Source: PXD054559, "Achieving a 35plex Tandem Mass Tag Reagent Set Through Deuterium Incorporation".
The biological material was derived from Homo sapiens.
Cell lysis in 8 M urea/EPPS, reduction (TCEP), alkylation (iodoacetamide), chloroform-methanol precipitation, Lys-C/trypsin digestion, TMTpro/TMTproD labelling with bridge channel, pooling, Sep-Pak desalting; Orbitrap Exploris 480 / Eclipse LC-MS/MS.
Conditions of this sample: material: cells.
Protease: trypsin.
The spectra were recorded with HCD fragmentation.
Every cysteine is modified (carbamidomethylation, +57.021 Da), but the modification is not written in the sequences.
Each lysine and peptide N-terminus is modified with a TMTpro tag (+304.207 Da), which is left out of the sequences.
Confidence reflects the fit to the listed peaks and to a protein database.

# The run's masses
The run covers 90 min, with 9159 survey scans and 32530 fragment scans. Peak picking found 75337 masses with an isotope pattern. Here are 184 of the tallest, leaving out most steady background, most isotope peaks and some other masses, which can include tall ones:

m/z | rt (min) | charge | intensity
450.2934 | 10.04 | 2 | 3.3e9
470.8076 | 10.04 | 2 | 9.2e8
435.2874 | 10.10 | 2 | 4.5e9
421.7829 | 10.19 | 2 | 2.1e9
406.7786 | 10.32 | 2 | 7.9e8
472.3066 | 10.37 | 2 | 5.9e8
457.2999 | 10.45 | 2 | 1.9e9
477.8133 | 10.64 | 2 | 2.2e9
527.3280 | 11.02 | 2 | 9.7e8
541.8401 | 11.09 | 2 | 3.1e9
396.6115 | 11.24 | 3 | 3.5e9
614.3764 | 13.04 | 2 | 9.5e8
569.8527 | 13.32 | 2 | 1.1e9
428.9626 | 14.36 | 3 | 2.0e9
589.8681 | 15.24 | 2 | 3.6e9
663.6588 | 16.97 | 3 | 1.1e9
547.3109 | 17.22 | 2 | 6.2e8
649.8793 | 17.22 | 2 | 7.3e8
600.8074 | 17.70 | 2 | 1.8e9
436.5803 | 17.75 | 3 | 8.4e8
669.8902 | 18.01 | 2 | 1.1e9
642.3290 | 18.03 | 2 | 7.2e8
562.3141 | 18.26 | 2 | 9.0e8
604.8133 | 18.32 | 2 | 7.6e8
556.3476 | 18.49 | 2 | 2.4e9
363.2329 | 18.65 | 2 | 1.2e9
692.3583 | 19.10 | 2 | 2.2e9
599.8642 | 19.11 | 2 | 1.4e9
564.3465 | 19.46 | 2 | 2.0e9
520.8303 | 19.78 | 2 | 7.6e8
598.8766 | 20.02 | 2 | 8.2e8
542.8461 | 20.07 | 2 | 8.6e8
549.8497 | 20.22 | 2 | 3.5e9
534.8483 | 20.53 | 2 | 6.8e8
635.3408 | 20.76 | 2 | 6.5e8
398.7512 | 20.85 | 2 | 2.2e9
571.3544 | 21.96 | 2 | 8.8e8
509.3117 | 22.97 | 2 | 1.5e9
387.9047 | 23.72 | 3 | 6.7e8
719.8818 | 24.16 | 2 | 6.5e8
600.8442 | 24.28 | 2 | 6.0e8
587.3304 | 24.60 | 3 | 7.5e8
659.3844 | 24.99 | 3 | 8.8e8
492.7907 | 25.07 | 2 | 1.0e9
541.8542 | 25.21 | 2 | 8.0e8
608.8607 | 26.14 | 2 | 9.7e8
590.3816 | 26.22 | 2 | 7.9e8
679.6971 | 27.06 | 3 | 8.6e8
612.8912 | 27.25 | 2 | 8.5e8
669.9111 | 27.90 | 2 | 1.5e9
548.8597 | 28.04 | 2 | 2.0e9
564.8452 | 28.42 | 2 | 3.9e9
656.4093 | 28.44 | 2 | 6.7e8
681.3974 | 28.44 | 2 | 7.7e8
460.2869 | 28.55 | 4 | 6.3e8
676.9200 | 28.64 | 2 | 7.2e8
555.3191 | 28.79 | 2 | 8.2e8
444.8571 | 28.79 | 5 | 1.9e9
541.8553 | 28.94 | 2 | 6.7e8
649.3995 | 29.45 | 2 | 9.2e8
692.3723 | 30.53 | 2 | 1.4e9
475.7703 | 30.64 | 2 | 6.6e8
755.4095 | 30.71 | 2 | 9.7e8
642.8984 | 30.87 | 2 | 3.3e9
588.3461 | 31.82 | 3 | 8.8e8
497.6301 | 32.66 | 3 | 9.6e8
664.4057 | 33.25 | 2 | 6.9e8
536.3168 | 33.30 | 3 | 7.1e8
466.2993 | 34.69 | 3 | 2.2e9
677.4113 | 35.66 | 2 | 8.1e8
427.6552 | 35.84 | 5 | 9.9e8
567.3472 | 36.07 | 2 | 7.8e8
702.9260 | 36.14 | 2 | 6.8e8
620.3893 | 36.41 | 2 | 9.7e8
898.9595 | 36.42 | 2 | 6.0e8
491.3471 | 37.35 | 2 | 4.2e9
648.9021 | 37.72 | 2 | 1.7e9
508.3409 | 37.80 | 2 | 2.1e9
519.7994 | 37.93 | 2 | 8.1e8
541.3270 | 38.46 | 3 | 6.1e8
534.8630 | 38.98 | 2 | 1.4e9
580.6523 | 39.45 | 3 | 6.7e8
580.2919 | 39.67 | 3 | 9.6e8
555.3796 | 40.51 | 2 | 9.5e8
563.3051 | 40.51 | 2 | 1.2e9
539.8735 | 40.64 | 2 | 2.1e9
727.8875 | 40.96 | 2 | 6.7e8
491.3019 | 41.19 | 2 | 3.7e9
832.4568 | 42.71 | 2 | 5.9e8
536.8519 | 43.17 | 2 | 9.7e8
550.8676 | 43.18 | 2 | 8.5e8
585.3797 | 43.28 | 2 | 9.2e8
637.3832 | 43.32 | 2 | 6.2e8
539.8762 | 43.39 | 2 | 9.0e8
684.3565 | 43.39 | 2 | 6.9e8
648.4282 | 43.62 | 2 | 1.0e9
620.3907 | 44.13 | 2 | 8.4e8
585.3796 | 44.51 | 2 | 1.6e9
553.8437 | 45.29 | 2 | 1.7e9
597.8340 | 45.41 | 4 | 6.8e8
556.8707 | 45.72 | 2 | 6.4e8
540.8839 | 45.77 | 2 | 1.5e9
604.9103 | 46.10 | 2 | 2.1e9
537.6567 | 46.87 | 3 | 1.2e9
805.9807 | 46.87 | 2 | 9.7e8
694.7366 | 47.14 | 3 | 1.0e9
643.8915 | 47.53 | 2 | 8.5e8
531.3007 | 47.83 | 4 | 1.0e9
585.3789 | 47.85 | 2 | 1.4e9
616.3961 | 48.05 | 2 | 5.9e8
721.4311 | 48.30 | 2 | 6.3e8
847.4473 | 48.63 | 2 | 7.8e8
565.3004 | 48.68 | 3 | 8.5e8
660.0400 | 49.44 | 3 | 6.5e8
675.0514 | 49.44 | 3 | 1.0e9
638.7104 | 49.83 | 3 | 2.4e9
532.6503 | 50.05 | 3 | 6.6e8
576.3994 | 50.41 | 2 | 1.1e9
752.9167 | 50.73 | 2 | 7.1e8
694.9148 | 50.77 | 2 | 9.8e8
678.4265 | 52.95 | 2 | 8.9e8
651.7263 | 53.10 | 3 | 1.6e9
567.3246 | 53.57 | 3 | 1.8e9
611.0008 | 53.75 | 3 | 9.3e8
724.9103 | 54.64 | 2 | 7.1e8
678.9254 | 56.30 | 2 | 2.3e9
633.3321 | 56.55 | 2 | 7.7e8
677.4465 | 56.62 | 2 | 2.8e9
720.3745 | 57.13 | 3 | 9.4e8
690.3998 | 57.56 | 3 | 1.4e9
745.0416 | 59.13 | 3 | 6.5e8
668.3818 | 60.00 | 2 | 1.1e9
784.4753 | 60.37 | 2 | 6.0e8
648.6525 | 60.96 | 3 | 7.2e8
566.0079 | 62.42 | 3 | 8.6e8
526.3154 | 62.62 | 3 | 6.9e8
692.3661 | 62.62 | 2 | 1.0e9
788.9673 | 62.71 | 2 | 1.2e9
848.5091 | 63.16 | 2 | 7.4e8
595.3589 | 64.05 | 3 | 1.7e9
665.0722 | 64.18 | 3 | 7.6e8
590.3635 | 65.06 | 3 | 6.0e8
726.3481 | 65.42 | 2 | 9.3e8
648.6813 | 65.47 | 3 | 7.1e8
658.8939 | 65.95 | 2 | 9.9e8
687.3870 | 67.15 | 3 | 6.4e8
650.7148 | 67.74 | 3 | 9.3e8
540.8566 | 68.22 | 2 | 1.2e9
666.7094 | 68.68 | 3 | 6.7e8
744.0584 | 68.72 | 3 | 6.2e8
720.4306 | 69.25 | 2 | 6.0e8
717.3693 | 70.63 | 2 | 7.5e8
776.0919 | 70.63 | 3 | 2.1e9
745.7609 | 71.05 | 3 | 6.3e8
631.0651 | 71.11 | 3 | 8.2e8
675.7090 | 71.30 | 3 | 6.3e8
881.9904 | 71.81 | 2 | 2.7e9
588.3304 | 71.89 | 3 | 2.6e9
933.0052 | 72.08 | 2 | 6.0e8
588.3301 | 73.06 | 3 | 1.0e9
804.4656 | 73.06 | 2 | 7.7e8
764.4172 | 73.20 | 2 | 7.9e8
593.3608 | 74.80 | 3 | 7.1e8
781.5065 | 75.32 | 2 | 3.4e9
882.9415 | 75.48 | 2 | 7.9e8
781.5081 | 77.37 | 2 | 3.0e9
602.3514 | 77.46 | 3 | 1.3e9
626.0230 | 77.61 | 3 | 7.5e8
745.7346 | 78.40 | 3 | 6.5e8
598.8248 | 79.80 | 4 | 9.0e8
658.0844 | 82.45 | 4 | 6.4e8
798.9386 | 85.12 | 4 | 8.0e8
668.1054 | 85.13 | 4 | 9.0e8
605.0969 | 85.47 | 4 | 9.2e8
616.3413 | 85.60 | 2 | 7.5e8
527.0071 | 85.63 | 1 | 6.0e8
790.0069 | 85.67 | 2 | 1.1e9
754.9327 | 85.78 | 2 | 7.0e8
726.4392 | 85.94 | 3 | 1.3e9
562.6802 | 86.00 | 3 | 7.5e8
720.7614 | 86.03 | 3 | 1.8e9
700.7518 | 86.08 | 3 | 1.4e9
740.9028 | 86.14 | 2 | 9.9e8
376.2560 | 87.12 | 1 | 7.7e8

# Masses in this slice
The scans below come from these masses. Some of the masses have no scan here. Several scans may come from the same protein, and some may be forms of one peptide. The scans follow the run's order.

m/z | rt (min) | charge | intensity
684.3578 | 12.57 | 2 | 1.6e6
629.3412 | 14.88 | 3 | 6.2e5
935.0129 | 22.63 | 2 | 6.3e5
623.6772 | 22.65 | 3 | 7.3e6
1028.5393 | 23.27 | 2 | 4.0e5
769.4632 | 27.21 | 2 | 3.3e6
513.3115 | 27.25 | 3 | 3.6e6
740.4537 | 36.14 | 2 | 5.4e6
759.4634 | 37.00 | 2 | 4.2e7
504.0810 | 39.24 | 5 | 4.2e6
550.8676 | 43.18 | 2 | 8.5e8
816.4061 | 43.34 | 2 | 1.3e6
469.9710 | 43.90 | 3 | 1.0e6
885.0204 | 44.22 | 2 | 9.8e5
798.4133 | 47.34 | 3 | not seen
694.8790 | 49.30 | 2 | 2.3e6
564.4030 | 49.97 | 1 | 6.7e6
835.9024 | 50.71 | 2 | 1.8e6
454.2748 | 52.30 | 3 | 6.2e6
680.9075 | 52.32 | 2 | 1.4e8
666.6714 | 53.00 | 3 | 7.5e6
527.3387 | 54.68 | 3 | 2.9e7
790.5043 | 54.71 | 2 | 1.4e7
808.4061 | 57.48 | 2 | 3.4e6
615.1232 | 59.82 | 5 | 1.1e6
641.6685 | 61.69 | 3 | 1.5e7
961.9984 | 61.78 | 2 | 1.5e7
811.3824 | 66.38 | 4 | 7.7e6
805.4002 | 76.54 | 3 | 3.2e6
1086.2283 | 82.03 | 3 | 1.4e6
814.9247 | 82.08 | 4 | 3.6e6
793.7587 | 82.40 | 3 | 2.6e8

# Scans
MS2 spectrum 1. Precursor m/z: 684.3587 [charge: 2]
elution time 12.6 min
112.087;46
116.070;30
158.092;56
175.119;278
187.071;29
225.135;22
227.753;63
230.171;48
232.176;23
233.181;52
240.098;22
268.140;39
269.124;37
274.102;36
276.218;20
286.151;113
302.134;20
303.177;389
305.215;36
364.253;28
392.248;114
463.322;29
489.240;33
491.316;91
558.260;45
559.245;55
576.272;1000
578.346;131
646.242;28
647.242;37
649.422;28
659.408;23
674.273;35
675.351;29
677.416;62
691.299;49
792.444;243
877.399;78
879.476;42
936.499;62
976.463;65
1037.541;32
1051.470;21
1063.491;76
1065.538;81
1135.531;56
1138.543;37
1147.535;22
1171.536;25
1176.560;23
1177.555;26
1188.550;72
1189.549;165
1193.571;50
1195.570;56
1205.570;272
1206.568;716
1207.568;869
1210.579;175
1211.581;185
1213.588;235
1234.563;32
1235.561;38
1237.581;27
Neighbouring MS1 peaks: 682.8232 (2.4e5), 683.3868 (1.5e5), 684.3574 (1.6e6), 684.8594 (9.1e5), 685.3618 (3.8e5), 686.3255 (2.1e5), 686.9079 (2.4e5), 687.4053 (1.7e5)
Proposed peptides:
#1 SVSVDSGEQR (prob. 0.99)
Source protein: B-cell CLL/lymphoma 9-like protein (BCL9L, Q86UU0)
Annotation: 576.272 y5 | 303.177 y2 | 175.119 y1 | 792.444 b5 | 578.346 b3 | 392.248 b1 | 286.151 y2-NH3 | 491.316 b2 | 1065.538 b8 | 877.399 y8 | 976.463 y9 | 677.416 b4 | 936.499 b7 | 158.092 y1-NH3 | 559.245 y5-NH3 | 691.299 y6 | 112.087 Imm-R-NH3 | 558.260 y5-H2O | 879.476 b6 | 305.215 intact tag | 274.102 SGE internal | 674.273 y6-NH3 | 489.240 y4 | 1037.541 a8 | 675.351 precursor-H2O++ | 463.322 a2 | 187.071 GE internal | 364.253 a1 | 649.422 a4 | 1177.555 b9-NH3 isotope | 1176.560 b9-NH3 | 659.408 b4-H2O | 302.134 SVD internal

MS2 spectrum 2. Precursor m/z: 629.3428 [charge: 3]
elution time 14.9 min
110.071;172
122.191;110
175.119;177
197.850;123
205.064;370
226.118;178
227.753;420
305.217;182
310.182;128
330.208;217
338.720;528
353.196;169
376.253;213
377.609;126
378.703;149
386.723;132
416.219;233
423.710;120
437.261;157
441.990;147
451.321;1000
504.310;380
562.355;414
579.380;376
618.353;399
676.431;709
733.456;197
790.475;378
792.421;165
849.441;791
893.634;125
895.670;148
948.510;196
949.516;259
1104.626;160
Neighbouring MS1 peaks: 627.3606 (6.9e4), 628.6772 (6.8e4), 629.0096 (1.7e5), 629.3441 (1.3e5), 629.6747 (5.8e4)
Proposed peptides:
#1 AQNSSGVM(+15.99)GGPQK with an M+1 precursor (prob. 0.99)
Source protein: B-cell CLL/lymphoma 9-like protein (BCL9L, Q86UU0)
Annotation: 451.321 y1 | 849.441 b6 | 676.431 y3 | 338.720 y3++ | 562.355 y2-NH3 | 618.353 b3 | 504.310 b2 | 790.475 y5 | 579.380 y2 | 205.064 M(+15.99)G internal | 949.516 b7 isotope | 330.208 y3-NH3++ | 376.253 b1 | 733.456 y4 | 948.510 b7 | 305.217 intact tag | 226.118 PQ internal | 792.421 b5

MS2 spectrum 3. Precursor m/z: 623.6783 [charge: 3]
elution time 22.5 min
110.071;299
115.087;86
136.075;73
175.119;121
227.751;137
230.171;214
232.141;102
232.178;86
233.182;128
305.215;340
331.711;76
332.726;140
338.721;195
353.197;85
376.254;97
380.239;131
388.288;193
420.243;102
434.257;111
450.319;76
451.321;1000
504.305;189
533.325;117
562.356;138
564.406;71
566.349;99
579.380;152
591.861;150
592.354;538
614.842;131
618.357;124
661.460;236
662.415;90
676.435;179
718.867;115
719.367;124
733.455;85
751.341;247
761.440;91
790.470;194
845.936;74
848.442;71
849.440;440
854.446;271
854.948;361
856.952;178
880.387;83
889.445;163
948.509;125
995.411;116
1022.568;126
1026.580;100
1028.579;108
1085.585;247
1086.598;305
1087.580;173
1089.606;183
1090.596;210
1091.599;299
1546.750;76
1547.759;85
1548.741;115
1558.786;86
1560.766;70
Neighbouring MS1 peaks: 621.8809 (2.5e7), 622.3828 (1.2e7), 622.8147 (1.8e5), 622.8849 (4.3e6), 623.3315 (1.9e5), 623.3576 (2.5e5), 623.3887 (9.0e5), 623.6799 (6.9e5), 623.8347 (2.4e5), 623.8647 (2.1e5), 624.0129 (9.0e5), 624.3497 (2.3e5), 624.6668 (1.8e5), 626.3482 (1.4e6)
Proposed peptides:
#1 AQNSSGVMGGPQK (prob. 0.99)
Source protein: B-cell CLL/lymphoma 9-like protein (BCL9L, Q86UU0)
Annotation: 451.321 y1 | 849.440 b6 | 305.215 intact tag | 338.721 y3++ | 790.470 y5 | 504.305 b2 | 676.435 y3 | 579.380 y2 | 562.356 y2-NH3 | 948.509 b7 | 618.357 b3 | 376.254 b1 | 733.455 y4

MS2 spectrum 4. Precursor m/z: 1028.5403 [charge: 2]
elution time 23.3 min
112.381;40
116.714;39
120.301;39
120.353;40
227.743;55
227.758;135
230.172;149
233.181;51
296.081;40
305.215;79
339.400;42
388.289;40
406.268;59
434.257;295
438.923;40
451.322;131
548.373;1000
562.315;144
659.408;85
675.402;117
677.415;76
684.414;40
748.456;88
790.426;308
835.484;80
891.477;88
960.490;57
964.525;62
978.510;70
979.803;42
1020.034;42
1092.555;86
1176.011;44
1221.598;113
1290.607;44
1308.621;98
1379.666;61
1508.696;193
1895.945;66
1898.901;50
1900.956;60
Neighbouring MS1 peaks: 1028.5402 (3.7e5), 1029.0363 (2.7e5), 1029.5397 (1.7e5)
Proposed peptides:
#1 EQLDTSNESAEPK (prob. 0.99)
Source protein: Tripartite motif-containing protein 44 (TRIM44, Q96DX7)
Annotation: 548.373 y2 | 790.426 b4 | 434.257 b1 | 1508.696 b11 | 562.315 b2 | 451.322 y1 | 675.402 b3 | 1221.598 b8 | 1308.621 b9 | 748.456 y4 | 891.477 b5 | 1092.555 b7 | 659.408 y3-H2O | 835.484 y5 | 305.215 intact tag | 677.415 y3 | 978.510 b6 | 964.525 y6 | 1379.666 b10 | 406.268 a1 | 960.490 b6-H2O | 1290.607 b9-H2O | 1020.034 precursor-NH3++

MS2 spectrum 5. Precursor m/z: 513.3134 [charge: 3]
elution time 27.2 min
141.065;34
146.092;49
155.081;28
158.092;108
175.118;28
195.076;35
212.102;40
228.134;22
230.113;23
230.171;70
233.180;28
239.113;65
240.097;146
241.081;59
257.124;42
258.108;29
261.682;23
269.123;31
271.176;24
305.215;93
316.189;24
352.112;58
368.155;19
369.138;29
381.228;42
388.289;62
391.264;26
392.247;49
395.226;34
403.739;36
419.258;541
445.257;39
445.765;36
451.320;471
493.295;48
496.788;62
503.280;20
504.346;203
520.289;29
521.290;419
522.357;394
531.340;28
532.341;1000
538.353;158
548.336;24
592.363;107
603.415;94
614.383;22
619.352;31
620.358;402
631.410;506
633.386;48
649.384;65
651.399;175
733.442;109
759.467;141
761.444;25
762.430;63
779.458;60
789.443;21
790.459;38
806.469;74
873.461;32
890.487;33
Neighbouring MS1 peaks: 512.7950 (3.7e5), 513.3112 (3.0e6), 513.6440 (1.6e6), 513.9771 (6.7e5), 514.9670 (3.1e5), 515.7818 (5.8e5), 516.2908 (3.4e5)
Proposed peptides:
#1 NLVQQEAK (prob. 0.99)
Source protein: Zinc finger C3H1 domain-containing protein (ZFC3H1, O60293)
Annotation: 532.341 b2 | 419.258 b1 | 631.410 b3 | 451.320 y1 | 522.357 y2 | 504.346 a2 | 651.399 y3 | 240.097 QE-H2O internal | 759.467 b4 | 603.415 a3 | 305.215 intact tag | 762.430 y4-NH3 | 779.458 y4 | 633.386 y3-H2O | 257.124 QQ internal | 381.228 y4-H2O++ | 445.257 y5-H2O++ | 890.487 y5-NH3 | 258.108 QE internal | 391.264 a1 | 761.444 y4-H2O | 230.113 QE-CO internal | 261.682 y2++ | 614.383 b3-NH3 | 228.134 VQ internal

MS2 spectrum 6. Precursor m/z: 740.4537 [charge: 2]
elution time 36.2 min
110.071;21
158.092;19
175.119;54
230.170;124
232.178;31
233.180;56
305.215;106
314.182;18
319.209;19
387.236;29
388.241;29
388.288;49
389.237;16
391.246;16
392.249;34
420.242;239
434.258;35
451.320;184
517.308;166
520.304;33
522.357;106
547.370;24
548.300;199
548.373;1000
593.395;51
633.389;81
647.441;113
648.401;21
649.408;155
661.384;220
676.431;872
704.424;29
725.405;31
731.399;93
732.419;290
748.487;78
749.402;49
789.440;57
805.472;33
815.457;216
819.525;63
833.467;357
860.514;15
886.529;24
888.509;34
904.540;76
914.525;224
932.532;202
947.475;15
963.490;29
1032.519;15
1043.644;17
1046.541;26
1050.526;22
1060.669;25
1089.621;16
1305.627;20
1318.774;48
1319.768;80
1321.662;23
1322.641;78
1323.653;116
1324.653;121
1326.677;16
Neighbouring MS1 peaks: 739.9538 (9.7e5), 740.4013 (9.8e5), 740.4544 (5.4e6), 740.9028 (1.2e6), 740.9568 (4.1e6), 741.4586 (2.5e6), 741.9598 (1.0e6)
Proposed peptides:
#1 DQLATVPK (prob. 0.99)
Source protein: Microtubule-actin cross-linking factor 1, isoforms 6/7 (MACF1, O94854)
Annotation: 548.373 y2 | 833.467 b5 | 732.419 b4 | 420.242 b1 | 914.525 b6-H2O | 661.384 b3 | 815.457 b5-H2O | 932.532 b6 | 548.300 b2 | 451.320 y1 | 647.441 y3 | 305.215 intact tag | 633.389 a3 | 748.487 y4 | 904.540 a6 | 819.525 y5 | 392.249 a1 | 520.304 a2 | 805.472 a5 | 704.424 a4 | 1060.669 y7 | 1043.644 y7-NH3

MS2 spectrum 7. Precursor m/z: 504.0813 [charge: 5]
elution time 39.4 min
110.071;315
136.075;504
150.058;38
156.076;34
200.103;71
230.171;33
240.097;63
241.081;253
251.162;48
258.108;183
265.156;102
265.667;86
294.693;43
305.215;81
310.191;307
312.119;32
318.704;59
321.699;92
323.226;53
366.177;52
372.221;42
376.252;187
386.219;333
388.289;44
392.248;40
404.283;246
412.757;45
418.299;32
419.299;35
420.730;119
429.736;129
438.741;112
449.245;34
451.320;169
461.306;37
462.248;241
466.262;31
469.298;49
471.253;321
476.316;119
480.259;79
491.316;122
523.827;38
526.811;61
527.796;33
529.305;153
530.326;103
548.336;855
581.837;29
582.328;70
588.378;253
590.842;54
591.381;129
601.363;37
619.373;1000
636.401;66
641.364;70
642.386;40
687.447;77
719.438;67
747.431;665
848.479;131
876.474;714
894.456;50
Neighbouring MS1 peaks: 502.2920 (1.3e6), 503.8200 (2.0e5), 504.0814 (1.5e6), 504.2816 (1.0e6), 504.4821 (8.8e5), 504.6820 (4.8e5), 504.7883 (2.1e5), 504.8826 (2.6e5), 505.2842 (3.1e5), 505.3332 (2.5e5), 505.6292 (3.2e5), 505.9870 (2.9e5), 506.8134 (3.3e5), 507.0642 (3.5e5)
Proposed peptides:
#1 SHLESTIYTQDLHVHK (prob. 0.99)
Source protein: Dedicator of cytokinesis protein 11 (DOCK11, Q5JSL3)
Annotation: 136.075 Imm-Y | 386.219 b4++ | 471.253 b6-H2O++ | 110.071 Imm-H | 588.378 y2 | 451.320 y1 | 529.305 b2 | 429.736 b5++ | 420.730 b5-H2O++ | 265.156 b2++ | 321.699 b3++ | 305.215 intact tag | 480.259 b6++ | 687.447 y3 | 641.364 y8++ | 582.328 y7-NH3++ | 526.811 y6++ | 590.842 y7++ | 366.177 DLH internal | 469.298 y5++ | 412.757 y4++ | 294.693 y2++ | 642.386 b3 | 392.248 b1 | 527.796 b7-H2O++ | 581.837 y7-H2O++

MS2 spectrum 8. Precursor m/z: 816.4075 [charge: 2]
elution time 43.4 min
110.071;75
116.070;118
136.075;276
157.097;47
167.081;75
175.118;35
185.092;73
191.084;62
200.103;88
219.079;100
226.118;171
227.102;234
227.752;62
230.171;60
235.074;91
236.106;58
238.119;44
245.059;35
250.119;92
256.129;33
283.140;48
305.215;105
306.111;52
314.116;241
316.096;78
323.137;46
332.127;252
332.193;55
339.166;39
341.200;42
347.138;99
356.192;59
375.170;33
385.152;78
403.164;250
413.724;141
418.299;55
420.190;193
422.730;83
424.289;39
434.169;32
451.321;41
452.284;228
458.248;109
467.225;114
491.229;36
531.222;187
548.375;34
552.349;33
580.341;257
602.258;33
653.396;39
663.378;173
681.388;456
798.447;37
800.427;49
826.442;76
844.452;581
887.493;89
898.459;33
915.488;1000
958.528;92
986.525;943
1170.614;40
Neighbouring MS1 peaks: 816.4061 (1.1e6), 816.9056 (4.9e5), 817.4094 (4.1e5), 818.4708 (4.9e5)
Proposed peptides:
#1 FQTYAAPSM(+15.99)AQP (prob. 0.99)
Source protein: Condensin-2 complex subunit H2 (NCAPH2, Q6IBW4)
Annotation: 915.488 b5 | 986.525 b6 | 844.452 b4 | 681.388 b3 | 136.075 Imm-Y | 580.341 b2 | 332.127 PSM(+15.99) internal | 403.164 APSM(+15.99) internal | 314.116 PSM(+15.99)-H2O internal | 227.102 y2-NH3 | 452.284 b1 | 531.222 y5-H2O | 663.378 b3-H2O | 226.118 y2-H2O | 116.070 y1 | 305.215 intact tag | 219.079 M(+15.99)A internal | 347.138 M(+15.99)AQ internal | 958.528 a6 | 235.074 SM(+15.99) internal | 887.493 a5 | 200.103 AQ internal | 826.442 b4-H2O | 167.081 PS-H2O internal | 185.092 PS internal | 191.084 M(+15.99)A-CO internal | 306.111 SM(+15.99)A internal | 157.097 PS-CO internal | 238.119 APS-H2O internal | 1170.614 b8 | 653.396 a3 | 424.289 a1 | 256.129 APS internal | 898.459 b5-NH3 | 552.349 a2 | 434.169 SM(+15.99)AQ internal

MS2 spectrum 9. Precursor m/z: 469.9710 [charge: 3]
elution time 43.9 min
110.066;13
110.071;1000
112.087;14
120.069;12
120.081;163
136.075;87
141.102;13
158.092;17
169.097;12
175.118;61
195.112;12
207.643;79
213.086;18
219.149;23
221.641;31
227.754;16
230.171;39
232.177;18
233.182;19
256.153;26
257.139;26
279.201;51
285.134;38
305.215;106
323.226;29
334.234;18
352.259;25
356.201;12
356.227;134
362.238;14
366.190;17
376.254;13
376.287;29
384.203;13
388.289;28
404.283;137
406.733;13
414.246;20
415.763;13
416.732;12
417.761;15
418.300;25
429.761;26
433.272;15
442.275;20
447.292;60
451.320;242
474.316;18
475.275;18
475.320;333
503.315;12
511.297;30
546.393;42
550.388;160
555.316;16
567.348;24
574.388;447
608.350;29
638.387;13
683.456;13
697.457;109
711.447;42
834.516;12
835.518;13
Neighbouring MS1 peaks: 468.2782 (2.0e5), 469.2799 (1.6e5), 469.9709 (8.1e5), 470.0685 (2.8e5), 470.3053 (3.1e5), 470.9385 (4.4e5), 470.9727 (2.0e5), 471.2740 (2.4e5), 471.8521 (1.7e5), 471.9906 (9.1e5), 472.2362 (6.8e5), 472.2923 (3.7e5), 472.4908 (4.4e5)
Proposed peptides:
#1 VAVHFVK (prob. 0.99)
Source protein: Protection of telomeres protein 1 (POT1, Q9NUX5)
Annotation: 110.071 Imm-H | 574.388 b3 | 475.320 b2 | 451.320 y1 | 120.081 Imm-F | 550.388 y2 | 404.283 b1 | 356.227 b4++ | 697.457 y3 | 305.215 intact tag | 546.393 a3 | 711.447 b4 | 285.134 HF internal | 376.287 a1 | 429.761 b5++ | 257.139 HF-CO internal | 417.761 y4++ | 384.203 VHF internal | 683.456 a4 | 834.516 y4

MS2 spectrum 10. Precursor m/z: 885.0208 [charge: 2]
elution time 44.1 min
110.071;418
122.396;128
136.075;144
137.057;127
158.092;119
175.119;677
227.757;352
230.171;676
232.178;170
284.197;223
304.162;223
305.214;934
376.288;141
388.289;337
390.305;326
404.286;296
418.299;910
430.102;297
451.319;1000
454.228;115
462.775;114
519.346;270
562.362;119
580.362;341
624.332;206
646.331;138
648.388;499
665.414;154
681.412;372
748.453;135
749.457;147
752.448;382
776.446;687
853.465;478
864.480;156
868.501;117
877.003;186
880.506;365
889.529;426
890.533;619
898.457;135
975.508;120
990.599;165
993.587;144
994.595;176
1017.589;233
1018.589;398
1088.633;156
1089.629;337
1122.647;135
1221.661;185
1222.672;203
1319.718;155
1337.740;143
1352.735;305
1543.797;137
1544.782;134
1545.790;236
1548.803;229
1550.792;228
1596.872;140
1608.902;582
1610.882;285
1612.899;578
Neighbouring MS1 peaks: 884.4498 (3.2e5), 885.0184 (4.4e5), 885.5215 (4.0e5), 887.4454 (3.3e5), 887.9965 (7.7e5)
Proposed peptides:
#1 LTEQLQATEK (prob. 0.99)
Source protein: Zinc finger C3H1 domain-containing protein (ZFC3H1, O60293)
Annotation: 451.319 y1 | 305.214 intact tag | 418.299 b1 | 776.446 b4 | 648.388 b3 | 889.529 b5 | 752.448 y4 | 681.412 y3 | 880.506 y5 | 580.362 y2 | 390.305 a1 | 519.346 b2 | 1017.589 b6 | 994.595 y6 isotope | 1088.633 b7 | 993.587 y6 | 748.453 a4

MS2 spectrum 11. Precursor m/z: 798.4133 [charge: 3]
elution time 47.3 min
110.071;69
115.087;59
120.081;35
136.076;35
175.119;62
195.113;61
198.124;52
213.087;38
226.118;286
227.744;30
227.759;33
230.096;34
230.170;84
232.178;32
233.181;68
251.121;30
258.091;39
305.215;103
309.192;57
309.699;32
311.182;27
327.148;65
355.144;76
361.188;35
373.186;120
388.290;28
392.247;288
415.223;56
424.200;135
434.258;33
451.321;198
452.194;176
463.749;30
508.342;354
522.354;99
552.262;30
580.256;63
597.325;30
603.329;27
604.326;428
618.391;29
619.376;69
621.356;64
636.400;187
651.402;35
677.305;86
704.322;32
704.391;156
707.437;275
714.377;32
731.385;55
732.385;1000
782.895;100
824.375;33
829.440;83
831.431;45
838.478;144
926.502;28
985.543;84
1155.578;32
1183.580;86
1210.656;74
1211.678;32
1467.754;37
Proposed peptides:
#1 SPDQPPPCPQFMAQGK (prob. 0.99)
Source protein: Isoform Gamma of Paxillin (PXN, P49023-3)
Annotation: 732.385 b4 | 604.326 b3 | 508.342 y2 | 392.247 b1 | 226.118 QP internal | 707.437 y4 | 451.321 y1 | 636.400 y3 | 452.194 PPPC internal | 704.391 a4 | 838.478 y5 | 373.186 PQF internal | 305.215 intact tag | 782.895 y11++ | 1183.580 b8 | 677.305 PPPCPQ internal | 985.543 y6 | 829.440 b5 | 355.144 PPC internal | 1210.656 y8 | 619.376 y3-NH3 | 580.256 PPCPQ internal | 195.113 PP internal | 198.124 QP-CO internal | 831.431 y12++ | 258.091 PC internal | 213.087 PD internal | 1467.754 y10 | 120.081 Imm-F | 230.096 PC-CO internal | 714.377 b4-H2O | 1155.578 a8 | 597.325 y8-NH3++ | 618.391 y3-H2O | 926.502 b6

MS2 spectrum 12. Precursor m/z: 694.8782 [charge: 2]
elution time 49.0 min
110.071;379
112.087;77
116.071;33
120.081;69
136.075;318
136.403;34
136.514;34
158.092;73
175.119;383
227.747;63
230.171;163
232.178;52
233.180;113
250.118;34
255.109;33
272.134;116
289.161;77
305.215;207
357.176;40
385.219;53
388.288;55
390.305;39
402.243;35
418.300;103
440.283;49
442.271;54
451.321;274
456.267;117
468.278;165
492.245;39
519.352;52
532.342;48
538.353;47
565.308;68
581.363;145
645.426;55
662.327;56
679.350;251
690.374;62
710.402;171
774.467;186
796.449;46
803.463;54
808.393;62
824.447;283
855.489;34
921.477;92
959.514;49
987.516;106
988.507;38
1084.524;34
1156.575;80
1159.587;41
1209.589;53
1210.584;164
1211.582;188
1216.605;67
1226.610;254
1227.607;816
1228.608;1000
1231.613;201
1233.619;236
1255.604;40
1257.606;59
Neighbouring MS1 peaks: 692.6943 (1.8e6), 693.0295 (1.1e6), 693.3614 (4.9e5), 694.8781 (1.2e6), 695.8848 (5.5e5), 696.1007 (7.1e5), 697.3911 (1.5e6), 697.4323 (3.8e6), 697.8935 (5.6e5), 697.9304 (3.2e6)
Proposed peptides:
#1 YLENYLNR (prob. 0.99)
Source protein: Phospholipase D2 (PLD2, O14939)
Annotation: 175.119 y1 | 136.075 Imm-Y | 824.447 b4 | 679.350 y5 | 305.215 intact tag | 710.402 b3 | 468.278 b1 | 581.363 b2 | 272.134 y2-NH3 | 987.516 b5 | 921.477 y7 | 112.087 Imm-R-NH3 | 289.161 y2 | 158.092 y1-NH3 | 565.308 y4 | 808.393 y6 | 662.327 y5-NH3 | 385.219 y3-NH3 | 440.283 a1 | 959.514 a5 | 796.449 a4 | 357.176 LEN internal | 402.243 y3

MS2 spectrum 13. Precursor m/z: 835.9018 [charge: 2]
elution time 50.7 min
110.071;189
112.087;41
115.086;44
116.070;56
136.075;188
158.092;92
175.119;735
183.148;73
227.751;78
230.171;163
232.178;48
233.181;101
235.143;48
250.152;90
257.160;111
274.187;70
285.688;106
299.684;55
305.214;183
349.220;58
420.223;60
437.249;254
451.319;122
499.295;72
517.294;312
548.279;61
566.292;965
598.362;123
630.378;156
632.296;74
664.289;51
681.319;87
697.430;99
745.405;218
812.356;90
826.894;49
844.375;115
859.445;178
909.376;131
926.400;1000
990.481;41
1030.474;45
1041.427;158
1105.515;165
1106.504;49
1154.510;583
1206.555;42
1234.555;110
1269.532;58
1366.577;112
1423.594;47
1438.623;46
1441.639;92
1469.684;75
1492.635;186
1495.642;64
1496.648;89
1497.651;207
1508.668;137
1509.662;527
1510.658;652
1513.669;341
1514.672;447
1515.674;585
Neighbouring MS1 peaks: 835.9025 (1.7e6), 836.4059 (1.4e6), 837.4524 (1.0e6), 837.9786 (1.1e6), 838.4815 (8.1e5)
Proposed peptides:
#1 PDIDNMDEYVR (prob. 0.99)
Source protein: Splicing factor 3B subunit 1 (SF3B1, O75533)
Annotation: 926.400 y7 | 566.292 y4 | 175.119 y1 | 1154.510 y9 | 517.294 b2 | 437.249 y3 | 745.405 b4 | 136.075 Imm-Y | 305.214 intact tag | 859.445 b5 | 1105.515 b7 | 1041.427 y8 | 630.378 b3 | 909.376 y7-NH3 | 257.160 y2-NH3 | 1234.555 b8 | 158.092 y1-NH3 | 812.356 y6 | 681.319 y5 | 274.187 y2 | 548.279 y4-H2O | 420.223 y3-NH3 | 1269.532 y10 | 664.289 y5-NH3 | 826.894 precursor-H2O++ | 1206.555 a8 | 990.481 b6 | 112.087 Imm-R-NH3

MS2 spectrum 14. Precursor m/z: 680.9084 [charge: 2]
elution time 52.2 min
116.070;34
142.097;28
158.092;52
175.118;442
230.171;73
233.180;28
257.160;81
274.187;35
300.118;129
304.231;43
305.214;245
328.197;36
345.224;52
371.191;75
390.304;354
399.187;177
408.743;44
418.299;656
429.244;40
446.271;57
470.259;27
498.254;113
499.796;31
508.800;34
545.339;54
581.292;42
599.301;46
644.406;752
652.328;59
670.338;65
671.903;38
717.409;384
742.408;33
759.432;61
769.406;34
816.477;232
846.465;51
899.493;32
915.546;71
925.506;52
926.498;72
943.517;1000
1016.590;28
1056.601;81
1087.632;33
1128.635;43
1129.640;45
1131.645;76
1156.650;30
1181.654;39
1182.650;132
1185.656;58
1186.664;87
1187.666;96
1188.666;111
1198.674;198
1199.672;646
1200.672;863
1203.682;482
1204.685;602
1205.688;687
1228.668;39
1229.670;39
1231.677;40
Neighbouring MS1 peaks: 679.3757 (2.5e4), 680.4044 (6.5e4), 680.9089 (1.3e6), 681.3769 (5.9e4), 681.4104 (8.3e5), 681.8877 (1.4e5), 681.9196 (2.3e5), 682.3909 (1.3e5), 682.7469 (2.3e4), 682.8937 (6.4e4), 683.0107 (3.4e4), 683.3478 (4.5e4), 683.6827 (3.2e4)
Proposed peptides:
#1 LPSDVVTAVR (prob. 0.99)
Source protein: Ornithine aminotransferase, mitochondrial (OAT, P04181)
Annotation: 943.517 y9 | 644.406 y6 | 418.299 b1 | 175.118 y1 | 717.409 b4 | 390.304 a1 | 305.214 intact tag | 816.477 b5 | 399.187 PSDV internal | 300.118 PSD internal | 498.254 PSDVV internal | 257.160 y2-NH3 | 926.498 y9-NH3 | 915.546 b6 | 759.432 y7 | 446.271 y4 | 545.339 y5 | 158.092 y1-NH3 | 925.506 y9-H2O | 345.224 y3 | 846.465 y8 | 599.301 PSDVVT internal | 429.244 y4-NH3 | 671.903 precursor-H2O++ | 328.197 y3-NH3 | 274.187 y2 | 1087.632 b8 | 742.408 y7-NH3 | 1016.590 b7

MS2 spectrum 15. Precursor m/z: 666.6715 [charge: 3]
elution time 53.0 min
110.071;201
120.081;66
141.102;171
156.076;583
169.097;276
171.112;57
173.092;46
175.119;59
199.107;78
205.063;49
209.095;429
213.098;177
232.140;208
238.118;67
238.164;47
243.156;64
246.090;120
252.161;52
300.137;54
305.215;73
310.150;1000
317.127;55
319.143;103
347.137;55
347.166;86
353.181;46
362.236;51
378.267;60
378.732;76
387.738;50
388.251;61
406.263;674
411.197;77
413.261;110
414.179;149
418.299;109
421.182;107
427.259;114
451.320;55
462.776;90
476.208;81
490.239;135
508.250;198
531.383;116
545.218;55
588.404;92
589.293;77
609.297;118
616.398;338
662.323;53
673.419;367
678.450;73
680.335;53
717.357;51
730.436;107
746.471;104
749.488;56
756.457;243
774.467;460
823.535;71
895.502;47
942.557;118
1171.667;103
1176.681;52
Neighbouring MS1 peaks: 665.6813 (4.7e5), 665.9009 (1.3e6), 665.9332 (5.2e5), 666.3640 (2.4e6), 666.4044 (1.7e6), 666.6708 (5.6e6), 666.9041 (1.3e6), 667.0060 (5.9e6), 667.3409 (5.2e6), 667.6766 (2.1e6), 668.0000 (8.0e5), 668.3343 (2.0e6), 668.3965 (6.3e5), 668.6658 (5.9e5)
Proposed peptides:
#1 TPIGTPAMNMATPTPGH (prob. 0.99)
Source protein: Splicing factor 3B subunit 1 (SF3B1, O75533)
Annotation: 310.150 y3 | 406.263 b1 | 156.076 y1 | 774.467 b5 | 673.419 b4 | 616.398 b3 | 169.097 PA internal | 756.457 b5-H2O | 110.071 Imm-H | 508.250 y5 | 213.098 y2 | 141.102 PA-CO internal | 414.179 PAMN internal | 490.239 y5-H2O | 246.090 MN internal | 609.297 y6 | 942.557 b7 | 746.471 a5 | 588.404 a3 | 199.107 TP internal | 411.197 y4 | 305.215 intact tag | 378.267 a1 | 171.112 IG internal | 317.127 AMN internal | 545.218 PAMNM internal | 300.137 PAM internal | 662.323 y7-H2O | 680.335 y7 | 173.092 AT internal | 353.181 PTPG internal

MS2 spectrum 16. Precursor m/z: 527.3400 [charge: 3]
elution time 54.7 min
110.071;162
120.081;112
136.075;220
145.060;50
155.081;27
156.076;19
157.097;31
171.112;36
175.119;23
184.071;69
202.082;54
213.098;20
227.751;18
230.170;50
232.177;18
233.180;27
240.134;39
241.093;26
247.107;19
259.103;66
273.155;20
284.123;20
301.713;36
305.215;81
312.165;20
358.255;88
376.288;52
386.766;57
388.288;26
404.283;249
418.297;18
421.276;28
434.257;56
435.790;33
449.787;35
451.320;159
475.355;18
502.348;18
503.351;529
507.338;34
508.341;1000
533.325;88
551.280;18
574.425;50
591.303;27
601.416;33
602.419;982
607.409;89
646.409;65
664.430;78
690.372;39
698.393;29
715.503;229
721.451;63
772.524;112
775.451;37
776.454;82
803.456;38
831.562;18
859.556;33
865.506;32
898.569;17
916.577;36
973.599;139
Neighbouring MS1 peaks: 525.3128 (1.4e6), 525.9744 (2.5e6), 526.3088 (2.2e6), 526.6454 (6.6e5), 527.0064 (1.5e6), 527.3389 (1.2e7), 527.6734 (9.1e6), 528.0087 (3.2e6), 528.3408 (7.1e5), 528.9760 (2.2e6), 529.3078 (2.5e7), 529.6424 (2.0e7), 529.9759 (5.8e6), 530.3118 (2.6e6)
Proposed peptides:
#1 VVVLGSGGVGK (prob. 0.99)
Source protein: Ras-related protein Rap-2a (RAP2A, P10114) (or a close relative)
Annotation: 508.341 y2 | 602.419 b3 | 503.351 b2 | 404.283 b1 | 715.503 b4 | 451.320 y1 | 973.599 b8 | 772.524 b5 | 607.409 y3 | 305.215 intact tag | 664.430 y4 | 184.071 GSG-H2O internal | 259.103 GSGG internal | 721.451 y5 | 202.082 GSG internal | 376.288 a1 | 145.060 GS internal | 574.425 a3 | 171.112 LG internal | 916.577 b7 | 859.556 b6 | 865.506 y7 | 157.097 GV internal | 831.562 a6 | 475.355 a2 | 898.569 b7-H2O

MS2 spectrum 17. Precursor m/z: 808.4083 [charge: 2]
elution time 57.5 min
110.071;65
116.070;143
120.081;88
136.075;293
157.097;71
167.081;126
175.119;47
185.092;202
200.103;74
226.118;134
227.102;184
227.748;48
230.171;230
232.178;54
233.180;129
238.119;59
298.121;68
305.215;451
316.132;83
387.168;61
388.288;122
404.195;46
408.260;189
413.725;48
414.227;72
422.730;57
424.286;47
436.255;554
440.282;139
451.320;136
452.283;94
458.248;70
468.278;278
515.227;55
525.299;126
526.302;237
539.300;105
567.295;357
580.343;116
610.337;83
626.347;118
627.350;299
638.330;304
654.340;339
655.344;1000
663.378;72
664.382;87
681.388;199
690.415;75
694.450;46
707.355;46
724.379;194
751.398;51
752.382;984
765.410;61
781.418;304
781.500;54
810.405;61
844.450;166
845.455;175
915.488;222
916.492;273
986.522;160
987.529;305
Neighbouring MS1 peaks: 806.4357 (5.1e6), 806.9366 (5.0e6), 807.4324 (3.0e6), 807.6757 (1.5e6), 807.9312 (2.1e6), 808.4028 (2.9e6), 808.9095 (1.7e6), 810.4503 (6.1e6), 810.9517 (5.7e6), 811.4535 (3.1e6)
Relative to scan 8, the neutral mass is about 16.00 Da lighter. Recurring here: that scan's b1, b2, b3, b4, b5, b6 and y1.
Proposed peptides:
#1 FQTYAAPSMAQP (prob. 0.99)
Source protein: Condensin-2 complex subunit H2 (NCAPH2, Q6IBW4)
Annotation: 305.215 intact tag | 136.075 Imm-Y | 915.488 b5 | 681.388 b3 | 227.102 y2-NH3 | 845.455 b4 isotope | 844.450 b4 | 986.522 b6 | 116.070 y1 | 226.118 y2-H2O | 580.343 b2 | 452.283 b1 | 120.081 Imm-F | 663.378 b3-H2O | 515.227 y5-H2O | 424.286 a1

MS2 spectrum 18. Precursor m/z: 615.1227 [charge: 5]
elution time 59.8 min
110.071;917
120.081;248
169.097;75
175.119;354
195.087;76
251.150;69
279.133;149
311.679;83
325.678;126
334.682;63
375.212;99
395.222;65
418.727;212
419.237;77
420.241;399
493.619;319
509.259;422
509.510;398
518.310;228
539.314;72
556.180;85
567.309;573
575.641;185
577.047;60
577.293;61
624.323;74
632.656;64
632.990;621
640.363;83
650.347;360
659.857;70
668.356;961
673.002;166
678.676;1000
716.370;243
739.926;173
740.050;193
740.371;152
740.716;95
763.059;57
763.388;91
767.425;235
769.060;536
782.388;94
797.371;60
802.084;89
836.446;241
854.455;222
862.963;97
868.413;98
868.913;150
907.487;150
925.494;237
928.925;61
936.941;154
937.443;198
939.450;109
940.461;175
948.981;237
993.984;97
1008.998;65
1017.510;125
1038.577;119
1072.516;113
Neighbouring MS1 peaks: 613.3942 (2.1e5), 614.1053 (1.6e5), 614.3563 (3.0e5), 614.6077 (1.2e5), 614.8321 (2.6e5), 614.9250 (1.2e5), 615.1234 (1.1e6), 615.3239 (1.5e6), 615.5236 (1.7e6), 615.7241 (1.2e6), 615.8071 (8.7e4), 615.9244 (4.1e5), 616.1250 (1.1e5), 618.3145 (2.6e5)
Proposed peptides:
#1 DFTVSALHGDMDQKERDVIMR (prob. 0.99)
Source protein: Eukaryotic initiation factor 4A-II (EIF4A2, Q14240)
Annotation: 678.676 y14+++ | 668.356 b3 | 110.071 Imm-H | 632.990 y13+++ | 567.309 b2 | 769.060 y17+++ | 420.241 b1 | 650.347 b3-H2O | 175.119 y1 | 493.619 y9+++ | 120.081 Imm-F | 716.370 y15+++ | 836.446 b5-H2O | 925.494 b6 | 948.981 y13++ | 767.425 b4 | 518.310 y4 | 854.455 b5 | 740.050 y16+++ | 575.641 y11+++ | 940.461 y13-NH3++ | 739.926 y9++ | 907.487 b6-H2O | 1017.510 y14++ | 1038.577 b7 | 862.963 y11++ | 802.084 y18+++ | 640.363 a3 | 195.087 HG internal | 539.314 a2 | 251.150 LH internal | 395.222 y6++ | 1008.998 y14-NH3++ | 797.371 b12++

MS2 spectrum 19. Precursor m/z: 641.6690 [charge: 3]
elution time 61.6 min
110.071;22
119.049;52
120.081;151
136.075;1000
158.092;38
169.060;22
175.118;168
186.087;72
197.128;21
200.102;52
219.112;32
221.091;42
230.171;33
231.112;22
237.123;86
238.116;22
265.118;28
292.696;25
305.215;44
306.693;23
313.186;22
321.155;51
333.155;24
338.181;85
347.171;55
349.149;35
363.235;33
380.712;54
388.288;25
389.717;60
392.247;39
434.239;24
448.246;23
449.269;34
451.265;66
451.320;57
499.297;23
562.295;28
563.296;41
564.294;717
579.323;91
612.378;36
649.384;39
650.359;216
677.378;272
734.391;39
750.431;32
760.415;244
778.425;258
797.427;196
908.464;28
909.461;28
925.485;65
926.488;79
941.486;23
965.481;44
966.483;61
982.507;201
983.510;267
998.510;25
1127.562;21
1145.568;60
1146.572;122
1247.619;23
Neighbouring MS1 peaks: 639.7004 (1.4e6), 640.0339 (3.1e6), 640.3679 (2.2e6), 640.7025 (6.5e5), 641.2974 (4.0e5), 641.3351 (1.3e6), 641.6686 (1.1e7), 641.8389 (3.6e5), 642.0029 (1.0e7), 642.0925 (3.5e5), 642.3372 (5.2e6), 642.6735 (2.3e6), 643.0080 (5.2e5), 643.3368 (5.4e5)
Proposed peptides:
#1 SGDITYGQFAQLYR (prob. 0.99)
Source protein: 1-phosphatidylinositol 4,5-bisphosphate phosphodiesterase gamma-1 (PLCG1, P19174)
Annotation: 136.075 Imm-Y | 564.294 b3 | 677.378 b4 | 778.425 b5 | 760.415 b5-H2O | 650.359 y5 | 982.507 y8 | 797.427 y6 | 175.118 y1 | 120.081 Imm-F | 579.323 y4 | 237.123 TY-CO internal | 338.181 y2 | 186.087 GQ internal | 451.265 y3 | 925.485 y7 | 1145.568 y9 | 347.171 QFA internal | 200.102 AQ internal | 321.155 y2-NH3 | 965.481 y8-NH3 | 305.215 intact tag | 221.091 YG internal | 649.384 a4 | 392.247 b1 | 158.092 y1-NH3 | 349.149 YGQ internal | 449.269 b2 | 750.431 a5 | 219.112 FA internal | 265.118 TY internal | 562.295 y4-NH3 | 909.461 y7-NH3 isotope | 908.464 y7-NH3 | 998.510 b7 | 333.155 GQF internal | 434.239 y3-NH3 | 941.486 b6 | 313.186 AQL internal

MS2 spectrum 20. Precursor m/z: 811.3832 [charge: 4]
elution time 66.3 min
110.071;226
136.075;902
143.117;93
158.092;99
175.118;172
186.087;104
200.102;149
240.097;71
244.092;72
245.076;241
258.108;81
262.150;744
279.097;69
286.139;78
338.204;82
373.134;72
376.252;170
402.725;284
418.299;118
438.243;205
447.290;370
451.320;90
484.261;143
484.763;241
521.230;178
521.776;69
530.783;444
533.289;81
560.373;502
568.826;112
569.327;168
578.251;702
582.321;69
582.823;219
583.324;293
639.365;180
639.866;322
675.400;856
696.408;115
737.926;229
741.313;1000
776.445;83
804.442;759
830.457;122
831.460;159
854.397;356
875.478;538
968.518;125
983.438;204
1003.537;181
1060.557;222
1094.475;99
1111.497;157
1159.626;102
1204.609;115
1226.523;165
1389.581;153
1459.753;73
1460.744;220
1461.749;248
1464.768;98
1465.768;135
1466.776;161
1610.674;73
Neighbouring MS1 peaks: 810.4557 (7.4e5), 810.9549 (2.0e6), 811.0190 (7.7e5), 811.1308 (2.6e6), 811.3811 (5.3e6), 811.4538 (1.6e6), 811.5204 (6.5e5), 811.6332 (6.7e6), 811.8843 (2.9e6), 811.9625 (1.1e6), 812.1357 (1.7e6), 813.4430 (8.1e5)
Proposed peptides:
#1 AALDEAQGVGLDSTGYYDQEIYGGSDSR with an M+1 precursor (prob. 0.99)
Source protein: Splicing factor 3B subunit 1 (SF3B1, O75533)
Annotation: 741.313 y7 | 136.075 Imm-Y | 675.400 b4 | 804.442 b5 | 262.150 y2 | 578.251 y6 | 875.478 b6 | 560.373 b3 | 447.290 b2 | 854.397 y8 | 245.076 DE internal | 1060.557 b8 | 983.438 y9 | 1003.537 b7 | 521.230 y5 | 175.118 y1 | 376.252 b1 | 1226.523 y11 | 1111.497 y10 | 1389.581 y12 | 200.102 AQ internal | 186.087 QG internal | 1159.626 b9 | 158.092 y1-NH3 | 1094.475 y10-NH3 | 776.445 a5 | 258.108 QE internal | 286.139 GLD internal | 373.134 DQE internal | 244.092 DQ internal | 240.097 QE-H2O internal | 279.097 YD internal

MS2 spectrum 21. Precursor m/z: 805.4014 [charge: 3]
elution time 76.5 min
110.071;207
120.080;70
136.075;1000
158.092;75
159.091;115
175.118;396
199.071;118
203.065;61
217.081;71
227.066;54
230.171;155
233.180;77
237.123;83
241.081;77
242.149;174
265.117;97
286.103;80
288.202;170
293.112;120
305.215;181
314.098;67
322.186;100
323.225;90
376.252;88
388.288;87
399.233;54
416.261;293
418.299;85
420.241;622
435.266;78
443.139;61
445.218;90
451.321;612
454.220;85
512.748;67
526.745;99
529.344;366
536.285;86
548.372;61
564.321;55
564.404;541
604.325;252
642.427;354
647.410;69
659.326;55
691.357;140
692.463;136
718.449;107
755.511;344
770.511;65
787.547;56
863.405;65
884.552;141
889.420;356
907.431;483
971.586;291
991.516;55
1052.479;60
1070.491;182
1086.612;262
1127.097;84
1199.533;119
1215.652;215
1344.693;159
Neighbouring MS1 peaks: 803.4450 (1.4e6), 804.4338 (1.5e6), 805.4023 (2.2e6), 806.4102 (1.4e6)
Proposed peptides:
#1 DPSSDTYEEDSELLLQIR (prob. 0.99)
Source protein: SUMO-activating enzyme subunit 1 (SAE1, Q9UBE0)
Annotation: 136.075 Imm-Y | 420.241 b1 | 907.431 b6 | 175.118 y1 | 529.344 y4 | 889.420 b6-H2O | 642.427 y5 | 755.511 y6 | 416.261 y3 | 971.586 y8 | 1086.612 y9 | 604.325 b3 | 1215.652 y10 | 1070.491 b7 | 305.215 intact tag | 242.149 LQ internal | 288.202 y2 | 1344.693 y11 | 884.552 y7 | 691.357 b4 | 293.112 YE internal | 1199.533 b8 | 199.071 DT-H2O internal | 265.117 TY internal | 237.123 TY-CO internal | 158.092 y1-NH3 | 217.081 DT internal | 203.065 SD internal | 1052.479 b7-H2O | 399.233 y3-NH3

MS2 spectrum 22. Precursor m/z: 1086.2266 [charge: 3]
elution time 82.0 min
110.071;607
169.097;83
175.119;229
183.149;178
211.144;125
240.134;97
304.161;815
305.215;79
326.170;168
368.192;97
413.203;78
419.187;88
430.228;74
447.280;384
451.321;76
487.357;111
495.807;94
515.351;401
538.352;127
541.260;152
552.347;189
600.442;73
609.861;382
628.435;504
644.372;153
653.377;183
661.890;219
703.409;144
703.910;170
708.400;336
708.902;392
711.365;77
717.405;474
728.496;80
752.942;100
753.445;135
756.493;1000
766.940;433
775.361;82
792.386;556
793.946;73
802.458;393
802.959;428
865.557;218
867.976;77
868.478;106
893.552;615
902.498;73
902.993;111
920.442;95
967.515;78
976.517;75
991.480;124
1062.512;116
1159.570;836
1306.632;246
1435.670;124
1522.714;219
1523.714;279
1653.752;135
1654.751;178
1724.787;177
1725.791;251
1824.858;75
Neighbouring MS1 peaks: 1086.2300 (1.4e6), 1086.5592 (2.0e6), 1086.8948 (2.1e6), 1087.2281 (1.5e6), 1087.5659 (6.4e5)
Proposed peptides:
#1 PLIQHPIDSQVAMSEFPAAQPLYDER (prob. 0.99)
Source protein: Protein diaphanous homolog 2 (DIAPH2, O60879)
Annotation: 756.493 b4 | 1159.570 y10 | 304.161 y2 | 893.552 b5 | 110.071 Imm-H | 792.386 y6 | 628.435 b3 | 717.405 b10++ | 766.940 b11++ | 802.959 b12++ isotope | 515.351 b2 | 802.458 b12++ | 708.902 b10-H2O++ isotope | 447.280 b5++ | 609.861 b8++ | 708.400 b10-H2O++ | 1523.714 y13 isotope | 1725.791 y15 isotope | 1306.632 y11 | 175.119 y1 | 1522.714 y13 | 865.557 a5 | 552.347 b7++ | 653.377 b9++ | 1654.751 y14 isotope | 183.149 PI-CO internal | 1724.787 y15 | 326.170 PID internal | 644.372 b9-H2O++ | 541.260 PIDSQ internal | 1653.752 y14 | 211.144 PI internal | 991.480 y8 | 1435.670 y12 | 1062.512 y9 | 487.357 a2 | 902.993 b14-H2O++ isotope | 868.478 b13++ isotope | 368.192 PAAQ internal | 240.134 PAA internal | 920.442 y7 | 495.807 b6++ | 419.187 y3 | 169.097 PA internal | 775.361 y6-NH3 | 728.496 a4 | 305.215 intact tag | 413.203 PIDS internal | 867.976 b13++ | 902.498 b14-H2O++ | 793.946 b12-NH3++ | 600.442 a3

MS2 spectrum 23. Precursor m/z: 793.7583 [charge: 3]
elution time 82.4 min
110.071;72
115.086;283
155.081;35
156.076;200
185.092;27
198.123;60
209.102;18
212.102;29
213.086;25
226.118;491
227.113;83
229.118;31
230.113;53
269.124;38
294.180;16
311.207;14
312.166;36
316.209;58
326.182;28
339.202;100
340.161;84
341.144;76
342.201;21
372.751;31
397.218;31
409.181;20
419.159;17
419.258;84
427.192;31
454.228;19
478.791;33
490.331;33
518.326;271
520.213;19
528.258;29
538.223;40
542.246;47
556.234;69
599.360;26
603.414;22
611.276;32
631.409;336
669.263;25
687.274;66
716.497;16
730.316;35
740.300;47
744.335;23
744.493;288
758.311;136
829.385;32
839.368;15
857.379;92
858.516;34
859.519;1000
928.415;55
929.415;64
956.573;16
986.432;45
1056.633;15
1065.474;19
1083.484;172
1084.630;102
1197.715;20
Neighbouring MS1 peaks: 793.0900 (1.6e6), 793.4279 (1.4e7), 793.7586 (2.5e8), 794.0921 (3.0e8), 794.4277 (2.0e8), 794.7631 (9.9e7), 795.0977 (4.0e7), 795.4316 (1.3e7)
Proposed peptides: unknown

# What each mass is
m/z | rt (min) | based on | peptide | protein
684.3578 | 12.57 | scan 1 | SVSVDSGEQR | BCL9L
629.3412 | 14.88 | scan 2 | AQNSSGVM(+15.99)GGPQK with an M+1 precursor | BCL9L
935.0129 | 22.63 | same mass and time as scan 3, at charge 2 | AQNSSGVMGGPQK | BCL9L
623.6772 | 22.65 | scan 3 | AQNSSGVMGGPQK | BCL9L
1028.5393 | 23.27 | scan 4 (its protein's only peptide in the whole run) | EQLDTSNESAEPK | TRIM44 (rests on one peptide)
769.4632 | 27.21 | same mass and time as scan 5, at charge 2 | NLVQQEAK | ZFC3H1
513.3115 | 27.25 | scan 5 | NLVQQEAK | ZFC3H1
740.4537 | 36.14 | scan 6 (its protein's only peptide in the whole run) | DQLATVPK | MACF1 (rests on one peptide)
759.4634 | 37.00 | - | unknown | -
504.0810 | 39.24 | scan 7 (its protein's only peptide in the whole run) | SHLESTIYTQDLHVHK | DOCK11 (rests on one peptide)
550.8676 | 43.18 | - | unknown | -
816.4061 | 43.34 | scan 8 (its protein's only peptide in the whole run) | FQTYAAPSM(+15.99)AQP | NCAPH2 (rests on one peptide)
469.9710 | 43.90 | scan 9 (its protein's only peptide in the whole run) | VAVHFVK | POT1 (rests on one peptide)
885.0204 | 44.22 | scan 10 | LTEQLQATEK | ZFC3H1
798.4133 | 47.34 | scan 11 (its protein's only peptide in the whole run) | SPDQPPPCPQFMAQGK | PXN (rests on one peptide)
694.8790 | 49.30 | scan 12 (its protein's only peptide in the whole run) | YLENYLNR | PLD2 (rests on one peptide)
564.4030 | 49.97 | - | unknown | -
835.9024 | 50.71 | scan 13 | PDIDNMDEYVR | SF3B1
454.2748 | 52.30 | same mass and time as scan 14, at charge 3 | LPSDVVTAVR | OAT
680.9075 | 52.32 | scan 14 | LPSDVVTAVR | OAT
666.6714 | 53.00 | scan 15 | TPIGTPAMNMATPTPGH | SF3B1
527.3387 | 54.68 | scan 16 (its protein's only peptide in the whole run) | VVVLGSGGVGK | RAP2A (or a close relative) (rests on one peptide)
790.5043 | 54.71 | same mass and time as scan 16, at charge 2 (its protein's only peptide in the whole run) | VVVLGSGGVGK | RAP2A (or a close relative) (rests on one peptide)
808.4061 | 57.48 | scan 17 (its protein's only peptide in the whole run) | FQTYAAPSMAQP | NCAPH2 (rests on one peptide)
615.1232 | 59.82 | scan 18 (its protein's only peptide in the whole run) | DFTVSALHGDMDQKERDVIMR | EIF4A2 (rests on one peptide)
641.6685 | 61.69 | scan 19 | SGDITYGQFAQLYR | PLCG1
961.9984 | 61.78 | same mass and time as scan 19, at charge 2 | SGDITYGQFAQLYR | PLCG1
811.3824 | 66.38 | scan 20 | AALDEAQGVGLDSTGYYDQEIYGGSDSR with an M+1 precursor | SF3B1
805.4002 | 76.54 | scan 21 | DPSSDTYEEDSELLLQIR | SAE1
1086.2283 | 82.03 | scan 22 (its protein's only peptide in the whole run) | PLIQHPIDSQVAMSEFPAAQPLYDER | DIAPH2 (rests on one peptide)
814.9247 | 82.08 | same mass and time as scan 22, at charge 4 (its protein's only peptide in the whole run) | PLIQHPIDSQVAMSEFPAAQPLYDER | DIAPH2 (rests on one peptide)
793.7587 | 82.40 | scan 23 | unknown | -

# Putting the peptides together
- Scans 1, 2 and 3: 2 peptides of B-cell CLL/lymphoma 9-like protein (BCL9L, Q86UU0). These scans cover residues 116-125 and 822-834 of its 1499 residues.
- Scans 5 and 10: 2 peptides of Zinc finger C3H1 domain-containing protein (ZFC3H1, O60293). These scans cover residues 849-856 and 871-880 of its 1989 residues.
- Scans 13, 15 and 20: 3 peptides of Splicing factor 3B subunit 1 (SF3B1, O75533). These scans cover residues 23-50, 358-374 and 615-625 of its 1304 residues.